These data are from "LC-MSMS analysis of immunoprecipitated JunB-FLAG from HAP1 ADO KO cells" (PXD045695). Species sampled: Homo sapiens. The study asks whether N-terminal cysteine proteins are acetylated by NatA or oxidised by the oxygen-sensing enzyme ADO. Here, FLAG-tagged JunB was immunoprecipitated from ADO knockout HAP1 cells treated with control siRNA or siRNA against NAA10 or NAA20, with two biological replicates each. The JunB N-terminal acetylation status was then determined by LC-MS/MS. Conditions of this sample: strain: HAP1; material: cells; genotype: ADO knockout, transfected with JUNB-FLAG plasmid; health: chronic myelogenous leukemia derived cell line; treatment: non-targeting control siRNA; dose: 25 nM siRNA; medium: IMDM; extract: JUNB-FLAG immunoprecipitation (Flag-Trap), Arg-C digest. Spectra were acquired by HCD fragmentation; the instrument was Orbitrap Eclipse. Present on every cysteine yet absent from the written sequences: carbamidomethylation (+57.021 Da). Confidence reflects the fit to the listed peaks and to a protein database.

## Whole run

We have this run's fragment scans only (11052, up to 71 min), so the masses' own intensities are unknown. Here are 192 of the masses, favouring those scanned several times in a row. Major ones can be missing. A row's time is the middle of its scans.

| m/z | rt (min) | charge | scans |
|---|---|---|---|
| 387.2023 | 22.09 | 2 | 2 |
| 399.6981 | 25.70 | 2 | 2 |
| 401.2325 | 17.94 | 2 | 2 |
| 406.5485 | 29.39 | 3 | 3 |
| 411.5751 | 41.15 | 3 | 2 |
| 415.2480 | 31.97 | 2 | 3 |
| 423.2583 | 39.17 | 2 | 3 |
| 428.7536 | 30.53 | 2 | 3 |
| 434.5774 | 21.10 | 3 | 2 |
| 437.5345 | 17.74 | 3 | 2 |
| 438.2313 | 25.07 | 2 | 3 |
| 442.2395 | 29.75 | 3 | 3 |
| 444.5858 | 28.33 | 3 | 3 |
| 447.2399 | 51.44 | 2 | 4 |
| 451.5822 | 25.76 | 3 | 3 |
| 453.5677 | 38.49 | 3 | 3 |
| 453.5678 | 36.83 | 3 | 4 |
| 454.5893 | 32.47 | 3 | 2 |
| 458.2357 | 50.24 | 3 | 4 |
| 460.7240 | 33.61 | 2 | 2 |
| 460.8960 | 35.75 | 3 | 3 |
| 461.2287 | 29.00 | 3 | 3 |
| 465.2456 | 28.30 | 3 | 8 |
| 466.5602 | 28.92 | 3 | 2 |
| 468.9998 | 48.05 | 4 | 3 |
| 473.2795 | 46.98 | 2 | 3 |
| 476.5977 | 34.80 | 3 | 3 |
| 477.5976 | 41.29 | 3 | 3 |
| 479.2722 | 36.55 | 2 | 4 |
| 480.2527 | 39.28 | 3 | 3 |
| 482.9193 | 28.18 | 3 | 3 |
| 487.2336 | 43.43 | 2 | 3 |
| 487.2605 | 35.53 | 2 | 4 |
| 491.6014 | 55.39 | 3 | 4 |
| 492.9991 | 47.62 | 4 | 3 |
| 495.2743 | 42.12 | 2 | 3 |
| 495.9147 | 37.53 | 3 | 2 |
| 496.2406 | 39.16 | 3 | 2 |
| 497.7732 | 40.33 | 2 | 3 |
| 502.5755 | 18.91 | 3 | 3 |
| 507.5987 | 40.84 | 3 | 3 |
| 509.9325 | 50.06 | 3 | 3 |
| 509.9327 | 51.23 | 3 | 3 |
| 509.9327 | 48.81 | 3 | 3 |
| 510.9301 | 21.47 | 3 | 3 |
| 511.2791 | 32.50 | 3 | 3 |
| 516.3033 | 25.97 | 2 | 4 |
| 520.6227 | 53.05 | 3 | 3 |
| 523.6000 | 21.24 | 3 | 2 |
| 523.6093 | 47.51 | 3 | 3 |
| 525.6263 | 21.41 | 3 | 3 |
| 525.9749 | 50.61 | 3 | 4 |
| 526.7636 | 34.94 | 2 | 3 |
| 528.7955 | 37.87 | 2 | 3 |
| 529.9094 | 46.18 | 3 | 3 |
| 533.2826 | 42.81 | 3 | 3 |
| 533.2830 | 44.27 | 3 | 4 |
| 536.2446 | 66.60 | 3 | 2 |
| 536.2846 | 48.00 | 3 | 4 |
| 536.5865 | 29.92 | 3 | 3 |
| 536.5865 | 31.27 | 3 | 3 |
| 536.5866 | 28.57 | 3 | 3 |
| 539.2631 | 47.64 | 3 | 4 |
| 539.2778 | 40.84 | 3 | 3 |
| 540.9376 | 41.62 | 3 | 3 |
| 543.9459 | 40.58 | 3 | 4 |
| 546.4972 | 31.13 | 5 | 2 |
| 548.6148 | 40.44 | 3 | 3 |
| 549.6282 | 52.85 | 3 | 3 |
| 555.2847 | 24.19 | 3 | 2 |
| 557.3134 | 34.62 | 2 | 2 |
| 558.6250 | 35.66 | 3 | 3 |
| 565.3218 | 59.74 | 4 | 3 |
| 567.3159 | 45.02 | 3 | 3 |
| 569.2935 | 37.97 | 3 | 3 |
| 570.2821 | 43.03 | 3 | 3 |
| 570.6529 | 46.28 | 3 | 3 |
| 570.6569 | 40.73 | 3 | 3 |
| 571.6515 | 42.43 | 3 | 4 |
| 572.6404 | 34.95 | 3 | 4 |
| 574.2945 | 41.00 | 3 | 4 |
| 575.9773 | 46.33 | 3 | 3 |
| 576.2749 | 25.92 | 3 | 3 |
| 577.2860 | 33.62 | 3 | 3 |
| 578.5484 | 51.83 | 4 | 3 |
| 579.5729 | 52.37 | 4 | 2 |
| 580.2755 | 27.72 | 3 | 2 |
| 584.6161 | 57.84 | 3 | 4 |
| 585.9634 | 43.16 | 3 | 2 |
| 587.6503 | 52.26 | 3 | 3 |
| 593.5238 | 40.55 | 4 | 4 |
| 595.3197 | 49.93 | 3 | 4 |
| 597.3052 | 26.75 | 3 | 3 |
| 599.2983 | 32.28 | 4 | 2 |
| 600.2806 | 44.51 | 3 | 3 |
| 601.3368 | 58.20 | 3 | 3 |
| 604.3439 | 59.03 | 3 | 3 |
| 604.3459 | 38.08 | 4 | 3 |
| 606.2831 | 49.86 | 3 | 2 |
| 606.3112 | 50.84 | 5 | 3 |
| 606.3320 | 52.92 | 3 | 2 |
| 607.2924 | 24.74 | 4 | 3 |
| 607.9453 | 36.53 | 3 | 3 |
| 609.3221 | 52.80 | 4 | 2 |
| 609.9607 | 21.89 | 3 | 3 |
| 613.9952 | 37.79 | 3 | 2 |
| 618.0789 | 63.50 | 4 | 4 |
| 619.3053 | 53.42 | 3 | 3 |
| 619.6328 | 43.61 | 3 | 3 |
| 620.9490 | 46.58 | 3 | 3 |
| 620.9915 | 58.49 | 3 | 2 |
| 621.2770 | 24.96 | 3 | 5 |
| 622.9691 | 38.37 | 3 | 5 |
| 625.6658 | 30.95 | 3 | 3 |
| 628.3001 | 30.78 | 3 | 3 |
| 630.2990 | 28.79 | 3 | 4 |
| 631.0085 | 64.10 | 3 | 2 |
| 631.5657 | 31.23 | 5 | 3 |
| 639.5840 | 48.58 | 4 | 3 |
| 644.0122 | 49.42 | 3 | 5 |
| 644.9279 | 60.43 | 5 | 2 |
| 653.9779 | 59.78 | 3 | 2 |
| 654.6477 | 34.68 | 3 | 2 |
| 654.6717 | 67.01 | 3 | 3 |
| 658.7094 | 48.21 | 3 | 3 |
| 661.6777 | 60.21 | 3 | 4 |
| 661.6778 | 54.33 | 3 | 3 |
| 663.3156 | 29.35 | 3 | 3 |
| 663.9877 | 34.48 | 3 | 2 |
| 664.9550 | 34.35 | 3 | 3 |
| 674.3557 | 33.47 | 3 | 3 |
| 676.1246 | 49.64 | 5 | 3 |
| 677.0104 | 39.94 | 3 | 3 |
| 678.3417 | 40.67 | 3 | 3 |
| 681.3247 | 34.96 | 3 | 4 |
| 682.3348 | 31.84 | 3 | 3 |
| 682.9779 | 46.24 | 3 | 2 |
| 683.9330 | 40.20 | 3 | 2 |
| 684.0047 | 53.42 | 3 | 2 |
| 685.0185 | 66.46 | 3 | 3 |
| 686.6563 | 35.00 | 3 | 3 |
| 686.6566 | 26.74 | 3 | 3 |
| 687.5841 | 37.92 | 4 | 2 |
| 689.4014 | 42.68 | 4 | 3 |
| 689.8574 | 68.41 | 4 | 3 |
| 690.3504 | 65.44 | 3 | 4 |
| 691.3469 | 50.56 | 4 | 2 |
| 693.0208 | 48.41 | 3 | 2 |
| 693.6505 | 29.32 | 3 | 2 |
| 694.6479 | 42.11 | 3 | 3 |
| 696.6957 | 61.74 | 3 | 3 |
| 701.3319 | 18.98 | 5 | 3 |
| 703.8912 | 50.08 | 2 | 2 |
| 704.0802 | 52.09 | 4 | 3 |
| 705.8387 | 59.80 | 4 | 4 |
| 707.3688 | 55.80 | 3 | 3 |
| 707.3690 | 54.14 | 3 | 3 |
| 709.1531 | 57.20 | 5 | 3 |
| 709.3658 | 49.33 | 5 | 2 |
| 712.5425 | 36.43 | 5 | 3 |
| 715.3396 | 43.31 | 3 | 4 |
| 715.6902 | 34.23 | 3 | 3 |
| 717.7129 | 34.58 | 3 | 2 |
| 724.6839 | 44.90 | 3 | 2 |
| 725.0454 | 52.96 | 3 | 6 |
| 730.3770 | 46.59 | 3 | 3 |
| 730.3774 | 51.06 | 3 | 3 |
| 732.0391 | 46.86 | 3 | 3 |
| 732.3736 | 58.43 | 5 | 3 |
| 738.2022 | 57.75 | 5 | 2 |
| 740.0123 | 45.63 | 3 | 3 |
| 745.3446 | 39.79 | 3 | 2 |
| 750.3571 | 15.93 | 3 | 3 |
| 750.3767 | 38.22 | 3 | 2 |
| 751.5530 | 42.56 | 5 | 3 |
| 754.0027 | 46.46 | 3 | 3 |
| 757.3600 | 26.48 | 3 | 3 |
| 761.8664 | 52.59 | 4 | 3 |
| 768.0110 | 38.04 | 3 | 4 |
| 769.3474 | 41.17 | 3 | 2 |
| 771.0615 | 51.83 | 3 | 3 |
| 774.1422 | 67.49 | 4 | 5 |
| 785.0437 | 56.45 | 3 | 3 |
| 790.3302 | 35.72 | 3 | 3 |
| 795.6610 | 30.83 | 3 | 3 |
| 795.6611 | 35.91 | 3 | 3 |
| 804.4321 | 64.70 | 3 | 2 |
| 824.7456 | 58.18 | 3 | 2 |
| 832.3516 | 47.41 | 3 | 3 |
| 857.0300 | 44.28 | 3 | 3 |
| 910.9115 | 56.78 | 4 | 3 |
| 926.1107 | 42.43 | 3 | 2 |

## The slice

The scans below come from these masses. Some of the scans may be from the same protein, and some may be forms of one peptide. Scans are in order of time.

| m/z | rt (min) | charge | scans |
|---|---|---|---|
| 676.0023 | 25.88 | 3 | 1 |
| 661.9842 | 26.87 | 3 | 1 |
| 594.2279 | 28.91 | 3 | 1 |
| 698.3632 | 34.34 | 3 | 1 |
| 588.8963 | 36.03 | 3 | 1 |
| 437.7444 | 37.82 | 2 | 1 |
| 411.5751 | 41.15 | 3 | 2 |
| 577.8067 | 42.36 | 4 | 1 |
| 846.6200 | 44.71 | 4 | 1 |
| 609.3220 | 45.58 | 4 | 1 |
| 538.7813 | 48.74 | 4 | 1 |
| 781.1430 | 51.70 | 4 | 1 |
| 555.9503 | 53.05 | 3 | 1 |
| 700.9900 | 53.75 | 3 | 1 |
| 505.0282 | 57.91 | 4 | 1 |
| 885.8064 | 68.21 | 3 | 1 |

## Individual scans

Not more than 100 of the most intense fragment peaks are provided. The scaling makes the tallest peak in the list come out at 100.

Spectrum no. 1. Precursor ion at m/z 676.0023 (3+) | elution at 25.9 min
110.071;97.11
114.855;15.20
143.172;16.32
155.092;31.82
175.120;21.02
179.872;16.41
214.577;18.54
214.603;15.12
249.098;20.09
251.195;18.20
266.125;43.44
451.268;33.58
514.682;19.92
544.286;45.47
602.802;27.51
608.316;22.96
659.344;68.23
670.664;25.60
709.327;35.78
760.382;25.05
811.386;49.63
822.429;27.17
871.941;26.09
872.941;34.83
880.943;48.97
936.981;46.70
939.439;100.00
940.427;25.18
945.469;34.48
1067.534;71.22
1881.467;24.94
Annotated peaks: {"y7": 939.439, "immonium H": 110.071, "y8": 1067.534, "y10²⁺": 659.344, "y6": 811.386, "y14²⁺": 880.943, "b9²⁺": 544.286, "b2": 266.125, "b6": 709.327, "y3": 451.268, "y9²⁺": 602.802, "y14-H2O²⁺": 871.941, "y12²⁺": 760.382, "b10²⁺": 608.316, "y1": 175.120, "b2-NH3": 249.098}
Assignment: HQQLSDLHKQNMDIYR
P(correct): 99%
Alternative assignments: none

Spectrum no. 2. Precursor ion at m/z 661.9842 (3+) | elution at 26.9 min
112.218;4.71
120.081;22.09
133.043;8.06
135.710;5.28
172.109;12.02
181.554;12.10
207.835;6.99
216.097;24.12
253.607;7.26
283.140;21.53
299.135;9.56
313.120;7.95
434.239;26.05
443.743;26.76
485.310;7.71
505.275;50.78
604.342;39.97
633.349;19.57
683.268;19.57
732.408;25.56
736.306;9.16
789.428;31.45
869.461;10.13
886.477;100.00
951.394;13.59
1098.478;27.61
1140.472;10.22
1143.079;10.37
Annotated peaks: {"y9": 886.477, "y5": 505.275, "y6": 604.342, "y8": 789.428, "b9": 1098.478, "y9²⁺": 443.743, "y4": 434.239, "y7": 732.408, "b2": 216.097, "immonium F": 120.081, "internal PGQ": 283.140, "b8": 951.394, "y9-NH3": 869.461, "b3-H2O": 299.135, "immonium C(cam)": 133.043}
Assignment: SQTVKCSCFPGQVAGTTR
P(correct): 90%
Alternative assignments: none

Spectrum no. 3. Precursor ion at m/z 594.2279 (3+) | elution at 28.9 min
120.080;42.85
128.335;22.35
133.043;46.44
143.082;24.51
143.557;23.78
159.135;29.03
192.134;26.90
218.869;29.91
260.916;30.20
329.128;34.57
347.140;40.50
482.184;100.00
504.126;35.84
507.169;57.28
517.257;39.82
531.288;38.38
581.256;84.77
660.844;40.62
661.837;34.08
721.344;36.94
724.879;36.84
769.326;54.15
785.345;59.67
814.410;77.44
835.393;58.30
Annotated peaks: {"y3": 482.184, "y4": 581.256, "y6": 785.345, "y7-CH4SO": 835.393, "b4": 507.169, "a1": 133.043, "immonium F": 120.080, "b3": 347.140, "y4-CH4SO": 517.257, "y6-CH4SO": 721.344, "b3-H2O": 329.128}
Assignment: CSVCSCQNGFVM(+15.99)CR
P(correct): 90%
Alternative assignments: none

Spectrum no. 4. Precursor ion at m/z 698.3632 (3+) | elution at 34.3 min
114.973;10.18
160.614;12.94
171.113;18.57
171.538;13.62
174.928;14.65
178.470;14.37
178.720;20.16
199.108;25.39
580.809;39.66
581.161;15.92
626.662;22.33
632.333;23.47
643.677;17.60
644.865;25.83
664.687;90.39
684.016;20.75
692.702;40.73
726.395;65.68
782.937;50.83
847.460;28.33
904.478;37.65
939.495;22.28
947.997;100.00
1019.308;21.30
Annotated peaks: {"y16²⁺": 947.997, "y17³⁺": 664.687, "y12²⁺": 726.395, "y13²⁺": 782.937, "y10²⁺": 580.809, "y15²⁺": 904.478, "y14²⁺": 847.460, "y11²⁺": 644.865, "b2": 199.108, "y16³⁺": 632.333, "y16-NH3²⁺": 939.495, "a2": 171.113}
Assignment: TPSNELYKPLRAEGTNFR
P(correct): 90%
Alternative assignments: none

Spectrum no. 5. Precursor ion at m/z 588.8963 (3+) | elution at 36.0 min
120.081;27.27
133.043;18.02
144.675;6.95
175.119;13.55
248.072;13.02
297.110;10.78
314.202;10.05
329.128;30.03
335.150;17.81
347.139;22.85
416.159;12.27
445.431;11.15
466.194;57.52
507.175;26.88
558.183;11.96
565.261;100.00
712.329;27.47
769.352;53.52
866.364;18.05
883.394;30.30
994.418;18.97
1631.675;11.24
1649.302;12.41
Relative to scan 3, this peptide measures about 15.99 Da lighter. Shared peaks include that scan's b3 and b4. Moved by the same mass: scan 3's y3 to 466.194, y4 to 565.261, y6 to 769.352.
Annotated peaks: {"y4": 565.261, "y3": 466.194, "y6": 769.352, "y7": 883.394, "b3-H2O": 329.128, "y5": 712.329, "immonium F": 120.081, "b4": 507.175, "b3": 347.139, "y8-NH3": 994.418, "y7-NH3": 866.364, "a1": 133.043, "y2": 335.150, "y1": 175.119, "b2": 248.072}
Assignment: CSVCSCQNGFVMCR
P(correct): 99%
Alternative assignments: none

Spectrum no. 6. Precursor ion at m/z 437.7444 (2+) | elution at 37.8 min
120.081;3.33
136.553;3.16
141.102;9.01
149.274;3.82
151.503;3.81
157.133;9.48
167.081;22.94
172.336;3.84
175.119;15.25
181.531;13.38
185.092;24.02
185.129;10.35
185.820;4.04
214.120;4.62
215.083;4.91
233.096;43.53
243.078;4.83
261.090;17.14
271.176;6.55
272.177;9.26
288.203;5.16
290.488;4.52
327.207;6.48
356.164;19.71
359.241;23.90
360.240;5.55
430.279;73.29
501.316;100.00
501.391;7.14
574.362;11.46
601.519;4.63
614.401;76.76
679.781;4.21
Annotated peaks: {"y5": 501.316, "y6": 614.401, "y4": 430.279, "a2": 233.096, "y3": 359.241, "b3-H2O": 356.164, "b2": 261.090, "y1": 175.119, "internal LA": 185.129, "internal LA-CO": 157.133, "y2-NH3": 271.176, "y2": 288.203, "b2-H2O": 243.078, "internal AAA": 214.120}
Assignment: EMLAAALR
P(correct): 99%
Alternative assignments: none

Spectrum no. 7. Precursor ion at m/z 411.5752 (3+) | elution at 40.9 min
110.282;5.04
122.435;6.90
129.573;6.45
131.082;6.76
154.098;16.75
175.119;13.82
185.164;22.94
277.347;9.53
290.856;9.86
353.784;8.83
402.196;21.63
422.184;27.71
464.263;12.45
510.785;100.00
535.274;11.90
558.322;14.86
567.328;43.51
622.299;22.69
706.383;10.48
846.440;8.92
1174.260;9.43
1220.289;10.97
Annotated peaks: {"y9²⁺": 510.785, "y10²⁺": 567.328, "a2": 185.164, "y10-H2O²⁺": 558.322, "y1": 175.119, "y4": 464.263, "y6": 706.383}
Assignment: VLSARELFAAR
P(correct): 99%
Alternative assignments: none

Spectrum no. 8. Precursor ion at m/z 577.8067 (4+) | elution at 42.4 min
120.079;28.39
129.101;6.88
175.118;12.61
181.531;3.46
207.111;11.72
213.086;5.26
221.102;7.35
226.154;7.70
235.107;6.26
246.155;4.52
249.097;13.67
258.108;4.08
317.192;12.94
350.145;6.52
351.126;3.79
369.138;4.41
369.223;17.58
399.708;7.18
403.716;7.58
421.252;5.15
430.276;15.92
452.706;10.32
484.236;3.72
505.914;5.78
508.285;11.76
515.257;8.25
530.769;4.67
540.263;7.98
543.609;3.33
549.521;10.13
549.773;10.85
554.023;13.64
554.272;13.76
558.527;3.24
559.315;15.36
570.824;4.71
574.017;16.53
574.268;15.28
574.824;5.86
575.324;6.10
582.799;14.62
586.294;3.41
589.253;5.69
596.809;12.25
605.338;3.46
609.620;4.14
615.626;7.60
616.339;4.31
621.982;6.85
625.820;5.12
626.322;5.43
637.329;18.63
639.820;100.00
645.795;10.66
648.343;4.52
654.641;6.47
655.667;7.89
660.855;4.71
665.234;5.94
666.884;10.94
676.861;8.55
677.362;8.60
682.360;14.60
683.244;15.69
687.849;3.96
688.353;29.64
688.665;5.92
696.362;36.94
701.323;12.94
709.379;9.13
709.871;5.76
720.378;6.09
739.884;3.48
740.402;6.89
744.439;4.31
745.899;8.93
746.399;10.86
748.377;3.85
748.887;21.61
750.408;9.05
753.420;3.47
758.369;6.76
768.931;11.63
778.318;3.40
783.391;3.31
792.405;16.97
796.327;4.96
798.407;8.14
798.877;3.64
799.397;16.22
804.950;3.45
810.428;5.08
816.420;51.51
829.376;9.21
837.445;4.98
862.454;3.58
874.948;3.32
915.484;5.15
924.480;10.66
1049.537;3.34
Annotated peaks: {"immonium F": 120.079, "y5": 559.315, "b7": 701.323, "y1": 175.118, "y14²⁺": 768.931, "y12²⁺": 666.884, "y18-NH3²⁺": 924.480, "b9": 829.376, "b5": 515.257, "y10²⁺ isotope": 575.324, "y10²⁺": 574.824, "y11³⁺": 421.252, "y7": 744.439, "y6": 616.339, "b6": 586.294}
Assignment: RESAAADAGFALFEKKGALAER
P(correct): 90%
Alternative assignments: none
Likely interfering peptide: FAGAHLRPEGQNLVQEELAAR (4+), giving y2 246.155, y3 317.192, y4 430.276, b7 753.420, y7 816.420, y8 915.484

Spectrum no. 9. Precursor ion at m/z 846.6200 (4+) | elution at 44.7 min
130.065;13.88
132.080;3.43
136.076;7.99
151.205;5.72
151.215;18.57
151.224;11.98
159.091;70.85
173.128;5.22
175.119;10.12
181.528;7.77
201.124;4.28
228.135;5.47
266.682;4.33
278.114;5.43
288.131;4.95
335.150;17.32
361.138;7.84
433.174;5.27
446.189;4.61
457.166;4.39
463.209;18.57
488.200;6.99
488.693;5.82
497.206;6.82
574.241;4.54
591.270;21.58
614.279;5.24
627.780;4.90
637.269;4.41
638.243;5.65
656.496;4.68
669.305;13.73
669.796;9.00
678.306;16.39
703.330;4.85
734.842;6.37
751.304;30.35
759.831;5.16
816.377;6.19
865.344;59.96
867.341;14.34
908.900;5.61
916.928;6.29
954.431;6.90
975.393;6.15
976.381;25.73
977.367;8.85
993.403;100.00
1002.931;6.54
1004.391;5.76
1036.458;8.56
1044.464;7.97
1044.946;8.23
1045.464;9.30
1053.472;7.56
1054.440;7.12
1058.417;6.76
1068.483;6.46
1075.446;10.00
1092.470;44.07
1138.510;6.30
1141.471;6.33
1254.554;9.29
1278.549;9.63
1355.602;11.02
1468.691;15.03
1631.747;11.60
Annotated peaks: {"y7": 993.403, "immonium W": 159.091, "y6": 865.344, "y8": 1092.470, "y5": 751.304, "y7-NH3": 976.381, "y4": 591.270, "y3": 463.209, "y2": 335.150, "b12²⁺": 678.306, "b13": 1468.691, "b12-H2O²⁺": 669.305, "b14": 1631.747, "b12": 1355.602, "y1": 175.119, "y8-NH3": 1075.446, "y9": 1278.549, "b11": 1254.554, "b12-NH3²⁺": 669.796, "b19-NH3²⁺": 1044.946, "immonium Y": 136.076, "b19-H2O²⁺": 1044.464, "internal SGDT": 361.138, "b19²⁺": 1053.472, "y7²⁺": 497.206, "b18²⁺": 1002.931, "b9": 1068.483, "b13²⁺": 734.842, "b16²⁺": 916.928, "b14²⁺": 816.377, "y7-NH3²⁺": 488.693, "internal VQ": 228.135, "internal YN": 278.114, "y6²⁺": 433.174, "a2": 173.128, "b11²⁺": 627.780, "y3-NH3": 446.189, "y4-NH3": 574.241, "b2": 201.124}
Assignment: LSSQCLHQNGETLYNSGDTWVQNCQQCR
P(correct): 99%
Alternative assignments: none

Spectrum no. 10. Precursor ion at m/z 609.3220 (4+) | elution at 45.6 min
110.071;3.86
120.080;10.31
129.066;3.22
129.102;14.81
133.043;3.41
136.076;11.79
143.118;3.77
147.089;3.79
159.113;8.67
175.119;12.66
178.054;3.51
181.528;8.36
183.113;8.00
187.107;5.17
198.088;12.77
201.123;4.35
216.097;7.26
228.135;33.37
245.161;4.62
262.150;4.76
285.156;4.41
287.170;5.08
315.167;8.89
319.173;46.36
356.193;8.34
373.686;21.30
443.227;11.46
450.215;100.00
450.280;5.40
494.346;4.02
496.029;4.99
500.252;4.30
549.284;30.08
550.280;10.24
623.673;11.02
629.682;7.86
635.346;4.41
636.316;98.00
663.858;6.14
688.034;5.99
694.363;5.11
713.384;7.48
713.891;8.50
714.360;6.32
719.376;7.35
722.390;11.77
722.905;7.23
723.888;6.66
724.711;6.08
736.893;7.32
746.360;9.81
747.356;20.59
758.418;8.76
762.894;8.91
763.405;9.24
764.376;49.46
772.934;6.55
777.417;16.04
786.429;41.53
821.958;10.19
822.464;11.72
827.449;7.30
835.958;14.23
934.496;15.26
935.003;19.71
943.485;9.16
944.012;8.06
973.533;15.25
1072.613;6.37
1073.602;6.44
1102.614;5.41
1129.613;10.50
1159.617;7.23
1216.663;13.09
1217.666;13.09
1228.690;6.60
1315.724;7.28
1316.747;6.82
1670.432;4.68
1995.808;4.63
Annotated peaks: {"y4": 450.215, "y6": 636.316, "y7": 764.376, "y3": 319.173, "b17²⁺": 786.429, "b3": 228.135, "y5": 549.284, "y7-H2O²⁺": 373.686, "y7-NH3": 747.356, "b20-NH3²⁺": 935.003, "b17-H2O²⁺": 777.417, "b20-H2O²⁺": 934.496, "b18²⁺": 835.958, "internal QS-H2O": 198.088, "y1": 175.119, "b5": 443.227, "y7-H2O": 746.360, "b10": 943.485, "internal VQS": 315.167, "internal SV-CO": 159.113, "b4": 356.193, "internal VT-H2O": 183.113, "b18-NH3²⁺": 827.449, "internal QS": 216.097, "internal SV": 187.107, "y2": 262.150, "internal GVQ": 285.156, "internal VT": 201.123, "b6": 500.252, "b2": 129.066}
Assignment: GAVQSGVDKTKSVVTGGVQSVMGSR
P(correct): 99%
Alternative assignments: none

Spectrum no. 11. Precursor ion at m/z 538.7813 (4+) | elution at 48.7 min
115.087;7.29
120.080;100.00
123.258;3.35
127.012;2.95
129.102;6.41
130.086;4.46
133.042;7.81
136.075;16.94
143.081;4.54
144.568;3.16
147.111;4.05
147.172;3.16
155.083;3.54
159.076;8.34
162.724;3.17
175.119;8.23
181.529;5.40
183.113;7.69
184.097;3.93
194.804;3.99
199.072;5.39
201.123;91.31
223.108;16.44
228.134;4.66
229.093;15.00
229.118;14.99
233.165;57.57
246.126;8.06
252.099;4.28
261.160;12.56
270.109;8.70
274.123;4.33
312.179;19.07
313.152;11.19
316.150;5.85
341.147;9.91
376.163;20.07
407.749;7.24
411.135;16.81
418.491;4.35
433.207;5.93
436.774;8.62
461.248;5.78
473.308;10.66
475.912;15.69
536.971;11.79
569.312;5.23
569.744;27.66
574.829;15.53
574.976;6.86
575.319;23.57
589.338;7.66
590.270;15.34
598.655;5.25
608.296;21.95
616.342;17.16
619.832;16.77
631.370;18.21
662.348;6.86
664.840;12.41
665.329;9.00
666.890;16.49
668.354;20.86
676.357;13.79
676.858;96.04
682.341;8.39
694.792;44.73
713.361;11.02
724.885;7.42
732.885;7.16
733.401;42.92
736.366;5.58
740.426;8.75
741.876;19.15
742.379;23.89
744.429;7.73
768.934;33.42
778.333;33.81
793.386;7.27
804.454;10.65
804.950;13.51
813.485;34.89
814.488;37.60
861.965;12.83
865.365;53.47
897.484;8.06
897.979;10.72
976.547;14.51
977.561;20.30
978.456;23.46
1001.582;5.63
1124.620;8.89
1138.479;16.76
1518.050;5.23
Compared with scan 8, this peptide measures about 156.10 Da lighter. The peaks in common include scan 8's y1, y6, y7, y10²⁺, y12²⁺ and y14²⁺.
Annotated peaks: {"immonium F": 120.080, "y14²⁺": 768.934, "y11²⁺": 631.370, "y6": 616.342, "y12²⁺": 666.890, "y10²⁺": 574.829, "y15²⁺ isotope": 804.950, "y16²⁺": 861.965, "y17²⁺ isotope": 897.979, "y15²⁺": 804.454, "b4-H2O": 341.147, "y13²⁺": 740.426, "b3-H2O": 270.109, "y8²⁺": 436.774, "y1": 175.119, "y17²⁺": 897.484, "y7": 744.429, "y16³⁺": 574.976, "y9": 1001.582, "b2-H2O": 199.072, "y17³⁺": 598.655}
Assignment: ESAAADAGFALFEKKGALAER
P(correct): 99%
Alternative assignments: none
Likely interfering peptide: DLSYCLSGMYDHR (3+), giving b2 229.118, y2 312.179, b3 316.150, y4 590.270, y6 778.333, y7 865.365, y8 978.456, y9 1138.479

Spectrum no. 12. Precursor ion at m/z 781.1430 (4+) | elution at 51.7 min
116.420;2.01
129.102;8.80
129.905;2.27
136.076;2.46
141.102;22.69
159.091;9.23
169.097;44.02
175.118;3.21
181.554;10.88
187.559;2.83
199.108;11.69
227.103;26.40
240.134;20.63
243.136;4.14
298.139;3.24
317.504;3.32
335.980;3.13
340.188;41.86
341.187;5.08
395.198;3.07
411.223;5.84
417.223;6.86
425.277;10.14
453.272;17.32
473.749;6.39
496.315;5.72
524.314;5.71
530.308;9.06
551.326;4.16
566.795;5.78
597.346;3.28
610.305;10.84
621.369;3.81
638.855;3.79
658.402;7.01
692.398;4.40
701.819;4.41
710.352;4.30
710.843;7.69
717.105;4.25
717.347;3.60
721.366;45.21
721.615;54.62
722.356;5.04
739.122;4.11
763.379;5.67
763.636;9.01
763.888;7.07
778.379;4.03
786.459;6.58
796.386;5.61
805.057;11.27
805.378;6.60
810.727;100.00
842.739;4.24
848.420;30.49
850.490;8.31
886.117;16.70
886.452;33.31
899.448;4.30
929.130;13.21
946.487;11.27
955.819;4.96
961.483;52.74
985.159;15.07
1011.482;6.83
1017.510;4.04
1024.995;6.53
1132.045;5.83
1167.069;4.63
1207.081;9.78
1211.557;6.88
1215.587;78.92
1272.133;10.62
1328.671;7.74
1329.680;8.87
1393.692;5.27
Annotated peaks: {"y21³⁺": 810.727, "y21²⁺": 1215.587, "y25⁴⁺ isotope": 721.615, "y25³⁺": 961.483, "y25⁴⁺": 721.366, "b2": 169.097, "internal PEL": 340.188, "y23³⁺ isotope": 886.452, "y22³⁺": 848.420, "internal PE": 227.103, "a2": 141.102, "b3": 240.134, "internal PELL": 453.272, "y23³⁺": 886.117, "y26³⁺": 985.159, "y24³⁺": 929.130, "internal PE-CO": 199.108, "y7": 946.487, "y9²⁺": 610.305, "y22²⁺": 1272.133, "y21-NH3²⁺": 1207.081, "immonium W": 159.091, "y4": 530.308, "y23²⁺": 1328.671, "y5": 658.402, "y3": 417.223, "y6": 786.459, "y17²⁺": 1024.995, "y7²⁺": 473.749, "internal APEL": 411.223, "y8²⁺": 566.795, "y20²⁺": 1167.069, "b7": 692.398, "y11²⁺": 710.352, "internal EL": 243.136, "y26⁴⁺": 739.122, "y27³⁺": 1017.510, "y20³⁺": 778.379, "internal APE": 298.139, "y1": 175.118}
Assignment: APAPELLPANVAGRETDAESWCQKLNQR
P(correct): 99%
Alternative assignments: none

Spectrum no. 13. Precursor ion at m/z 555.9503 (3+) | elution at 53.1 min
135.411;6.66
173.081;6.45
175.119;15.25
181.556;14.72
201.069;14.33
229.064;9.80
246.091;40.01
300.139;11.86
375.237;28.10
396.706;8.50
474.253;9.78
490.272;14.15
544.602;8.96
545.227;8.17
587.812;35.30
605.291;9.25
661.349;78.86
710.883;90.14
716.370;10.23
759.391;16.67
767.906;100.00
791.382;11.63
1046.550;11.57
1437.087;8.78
Annotated peaks: {"y13²⁺": 767.906, "y12²⁺": 710.883, "y11²⁺": 661.349, "b2": 246.091, "y10²⁺": 587.812, "y3": 375.237, "y13-NH3²⁺": 759.391, "y1": 175.119, "y4": 490.272, "y7": 791.382, "b2-NH3": 229.064, "y8²⁺": 474.253, "y5": 605.291}
Assignment: MNVFNIRSVDDSLR
P(correct): 99%
Alternative assignments: none

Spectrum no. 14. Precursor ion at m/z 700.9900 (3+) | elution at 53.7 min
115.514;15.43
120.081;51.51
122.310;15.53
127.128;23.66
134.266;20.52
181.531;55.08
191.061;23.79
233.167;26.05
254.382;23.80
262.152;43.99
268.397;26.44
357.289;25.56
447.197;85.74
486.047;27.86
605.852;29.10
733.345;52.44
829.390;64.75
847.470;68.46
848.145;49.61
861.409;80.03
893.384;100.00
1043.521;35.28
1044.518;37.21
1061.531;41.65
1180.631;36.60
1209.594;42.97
Annotated peaks: {"y8": 893.384, "y8²⁺": 447.197, "b6": 861.409, "y8-CH4SO": 829.390, "b5": 733.345, "immonium F": 120.081, "y2": 262.152, "b8": 1061.531, "b8-NH3": 1044.518, "b8-H2O": 1043.521}
Assignment: RWNFEQISFPNM(+15.99)ASDSR
P(correct): 90%
Alternative assignments: none

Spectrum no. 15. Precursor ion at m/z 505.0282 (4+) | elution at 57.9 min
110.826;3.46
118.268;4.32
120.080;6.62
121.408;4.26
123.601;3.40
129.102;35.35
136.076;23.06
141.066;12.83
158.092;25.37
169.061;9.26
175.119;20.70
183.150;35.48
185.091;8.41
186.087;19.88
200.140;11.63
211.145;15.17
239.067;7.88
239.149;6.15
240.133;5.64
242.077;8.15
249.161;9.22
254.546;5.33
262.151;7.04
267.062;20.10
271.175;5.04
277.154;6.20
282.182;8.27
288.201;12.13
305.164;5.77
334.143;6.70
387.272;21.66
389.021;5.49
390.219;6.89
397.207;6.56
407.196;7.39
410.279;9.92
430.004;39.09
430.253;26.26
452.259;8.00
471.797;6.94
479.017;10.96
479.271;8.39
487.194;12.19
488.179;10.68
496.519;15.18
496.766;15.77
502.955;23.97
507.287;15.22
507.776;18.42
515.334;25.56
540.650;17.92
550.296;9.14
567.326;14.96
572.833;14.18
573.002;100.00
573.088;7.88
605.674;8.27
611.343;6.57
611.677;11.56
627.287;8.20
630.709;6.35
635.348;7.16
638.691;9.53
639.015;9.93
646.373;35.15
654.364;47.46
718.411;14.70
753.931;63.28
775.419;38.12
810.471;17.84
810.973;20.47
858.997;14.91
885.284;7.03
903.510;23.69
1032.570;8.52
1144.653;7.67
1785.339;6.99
Annotated peaks: {"y14³⁺": 573.002, "y12²⁺": 753.931, "y10²⁺": 654.364, "y14⁴⁺": 430.004, "y6": 775.419, "internal PI-CO": 183.150, "y5": 646.373, "y14⁴⁺ isotope": 430.253, "y4": 515.334, "a2": 158.092, "y12³⁺": 502.955, "y7": 903.510, "immonium Y": 136.076, "y3": 387.272, "y1": 175.119, "y13²⁺ isotope": 810.973, "b2": 186.087, "y8-NH3²⁺": 507.776, "y13³⁺": 540.650, "y13²⁺": 810.471, "y8-H2O²⁺": 507.287, "internal PI": 211.145, "y14²⁺": 858.997, "y11²⁺": 718.411, "y9²⁺": 572.833, "y2": 288.201, "internal AK": 200.140, "y15³⁺ isotope": 611.677, "internal PIAK": 410.279, "b2-NH3": 169.061, "internal YL-CO": 249.161, "y11³⁺": 479.271, "internal PIA": 282.182, "y7²⁺": 452.259, "y9": 1144.653, "y15³⁺": 611.343, "internal ADPI": 397.207, "internal YL": 277.154, "y2-NH3": 271.175}
Assignment: NADPIAKYLQKEMQVIR
P(correct): 99%
Alternative assignments: none

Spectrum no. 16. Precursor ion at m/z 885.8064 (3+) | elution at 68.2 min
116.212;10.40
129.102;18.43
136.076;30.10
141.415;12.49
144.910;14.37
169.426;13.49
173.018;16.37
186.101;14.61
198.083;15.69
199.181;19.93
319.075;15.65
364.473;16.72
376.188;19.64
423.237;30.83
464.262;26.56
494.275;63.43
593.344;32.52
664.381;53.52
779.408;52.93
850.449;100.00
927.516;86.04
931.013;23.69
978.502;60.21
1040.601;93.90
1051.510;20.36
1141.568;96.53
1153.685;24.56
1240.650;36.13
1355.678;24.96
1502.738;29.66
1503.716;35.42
Annotated peaks: {"y8": 850.449, "y10": 1141.568, "b10": 1040.601, "b9": 927.516, "y4": 494.275, "y9": 978.502, "y6": 664.381, "y7": 779.408, "y11": 1240.650, "y5": 593.344, "y3": 423.237, "immonium Y": 136.076, "y13": 1502.738, "b9²⁺": 464.262, "y12": 1355.678, "b11": 1153.685, "a2": 199.181, "internal IFD": 376.188}
Assignment: LLEKSGGLEIIFDVYQADAVATFR
P(correct): 99%
Alternative assignments: none

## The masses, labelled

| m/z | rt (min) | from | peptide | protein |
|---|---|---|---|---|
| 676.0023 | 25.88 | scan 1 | HQQLSDLHKQNMDIYR | RBM5 |
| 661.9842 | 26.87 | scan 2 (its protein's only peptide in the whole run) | SQTVKCSCFPGQVAGTTR | TAFA2 (or a close relative) (rests on one peptide) |
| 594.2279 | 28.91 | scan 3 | CSVCSCQNGFVM(+15.99)CR | NELL2 |
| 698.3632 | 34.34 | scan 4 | TPSNELYKPLRAEGTNFR | PDCD6IP |
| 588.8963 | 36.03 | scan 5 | CSVCSCQNGFVMCR | NELL2 |
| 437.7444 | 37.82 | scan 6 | EMLAAALR | TCEA1 |
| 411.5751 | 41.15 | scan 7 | VLSARELFAAR | TSEN54 |
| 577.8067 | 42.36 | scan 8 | RESAAADAGFALFEKKGALAER | RBM5 |
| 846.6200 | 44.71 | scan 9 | LSSQCLHQNGETLYNSGDTWVQNCQQCR | NELL2 |
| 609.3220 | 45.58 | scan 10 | GAVQSGVDKTKSVVTGGVQSVMGSR | PLIN3 |
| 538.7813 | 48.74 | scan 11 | ESAAADAGFALFEKKGALAER | RBM5 |
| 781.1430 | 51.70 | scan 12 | APAPELLPANVAGRETDAESWCQKLNQR | TSEN54 |
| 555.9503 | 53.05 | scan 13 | MNVFNIRSVDDSLR | PUS7L |
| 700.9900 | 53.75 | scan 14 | RWNFEQISFPNM(+15.99)ASDSR | TSEN54 |
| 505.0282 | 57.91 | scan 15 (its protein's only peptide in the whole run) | NADPIAKYLQKEMQVIR | SLFN11 (rests on one peptide) |
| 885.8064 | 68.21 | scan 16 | LLEKSGGLEIIFDVYQADAVATFR | TSEN54 |

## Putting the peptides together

- Scans 1, 8 and 11: 3 peptides of RNA-binding protein 5 (RBM5, P52756). These scans cover residues 574-595 and 665-680 of its 815 residues.
- Scans 3, 5 and 9: 2 peptides of Protein kinase C-binding protein NELL2 (NELL2, Q99435). These scans cover residues 660-673 and 696-723 of its 816 residues.
- Scans 7, 12, 14 and 16: 4 peptides of tRNA-splicing endonuclease subunit Sen54 (TSEN54, Q7Z6J9). These scans cover residues 17-27, 295-311, 317-344 and 439-462 of its 526 residues.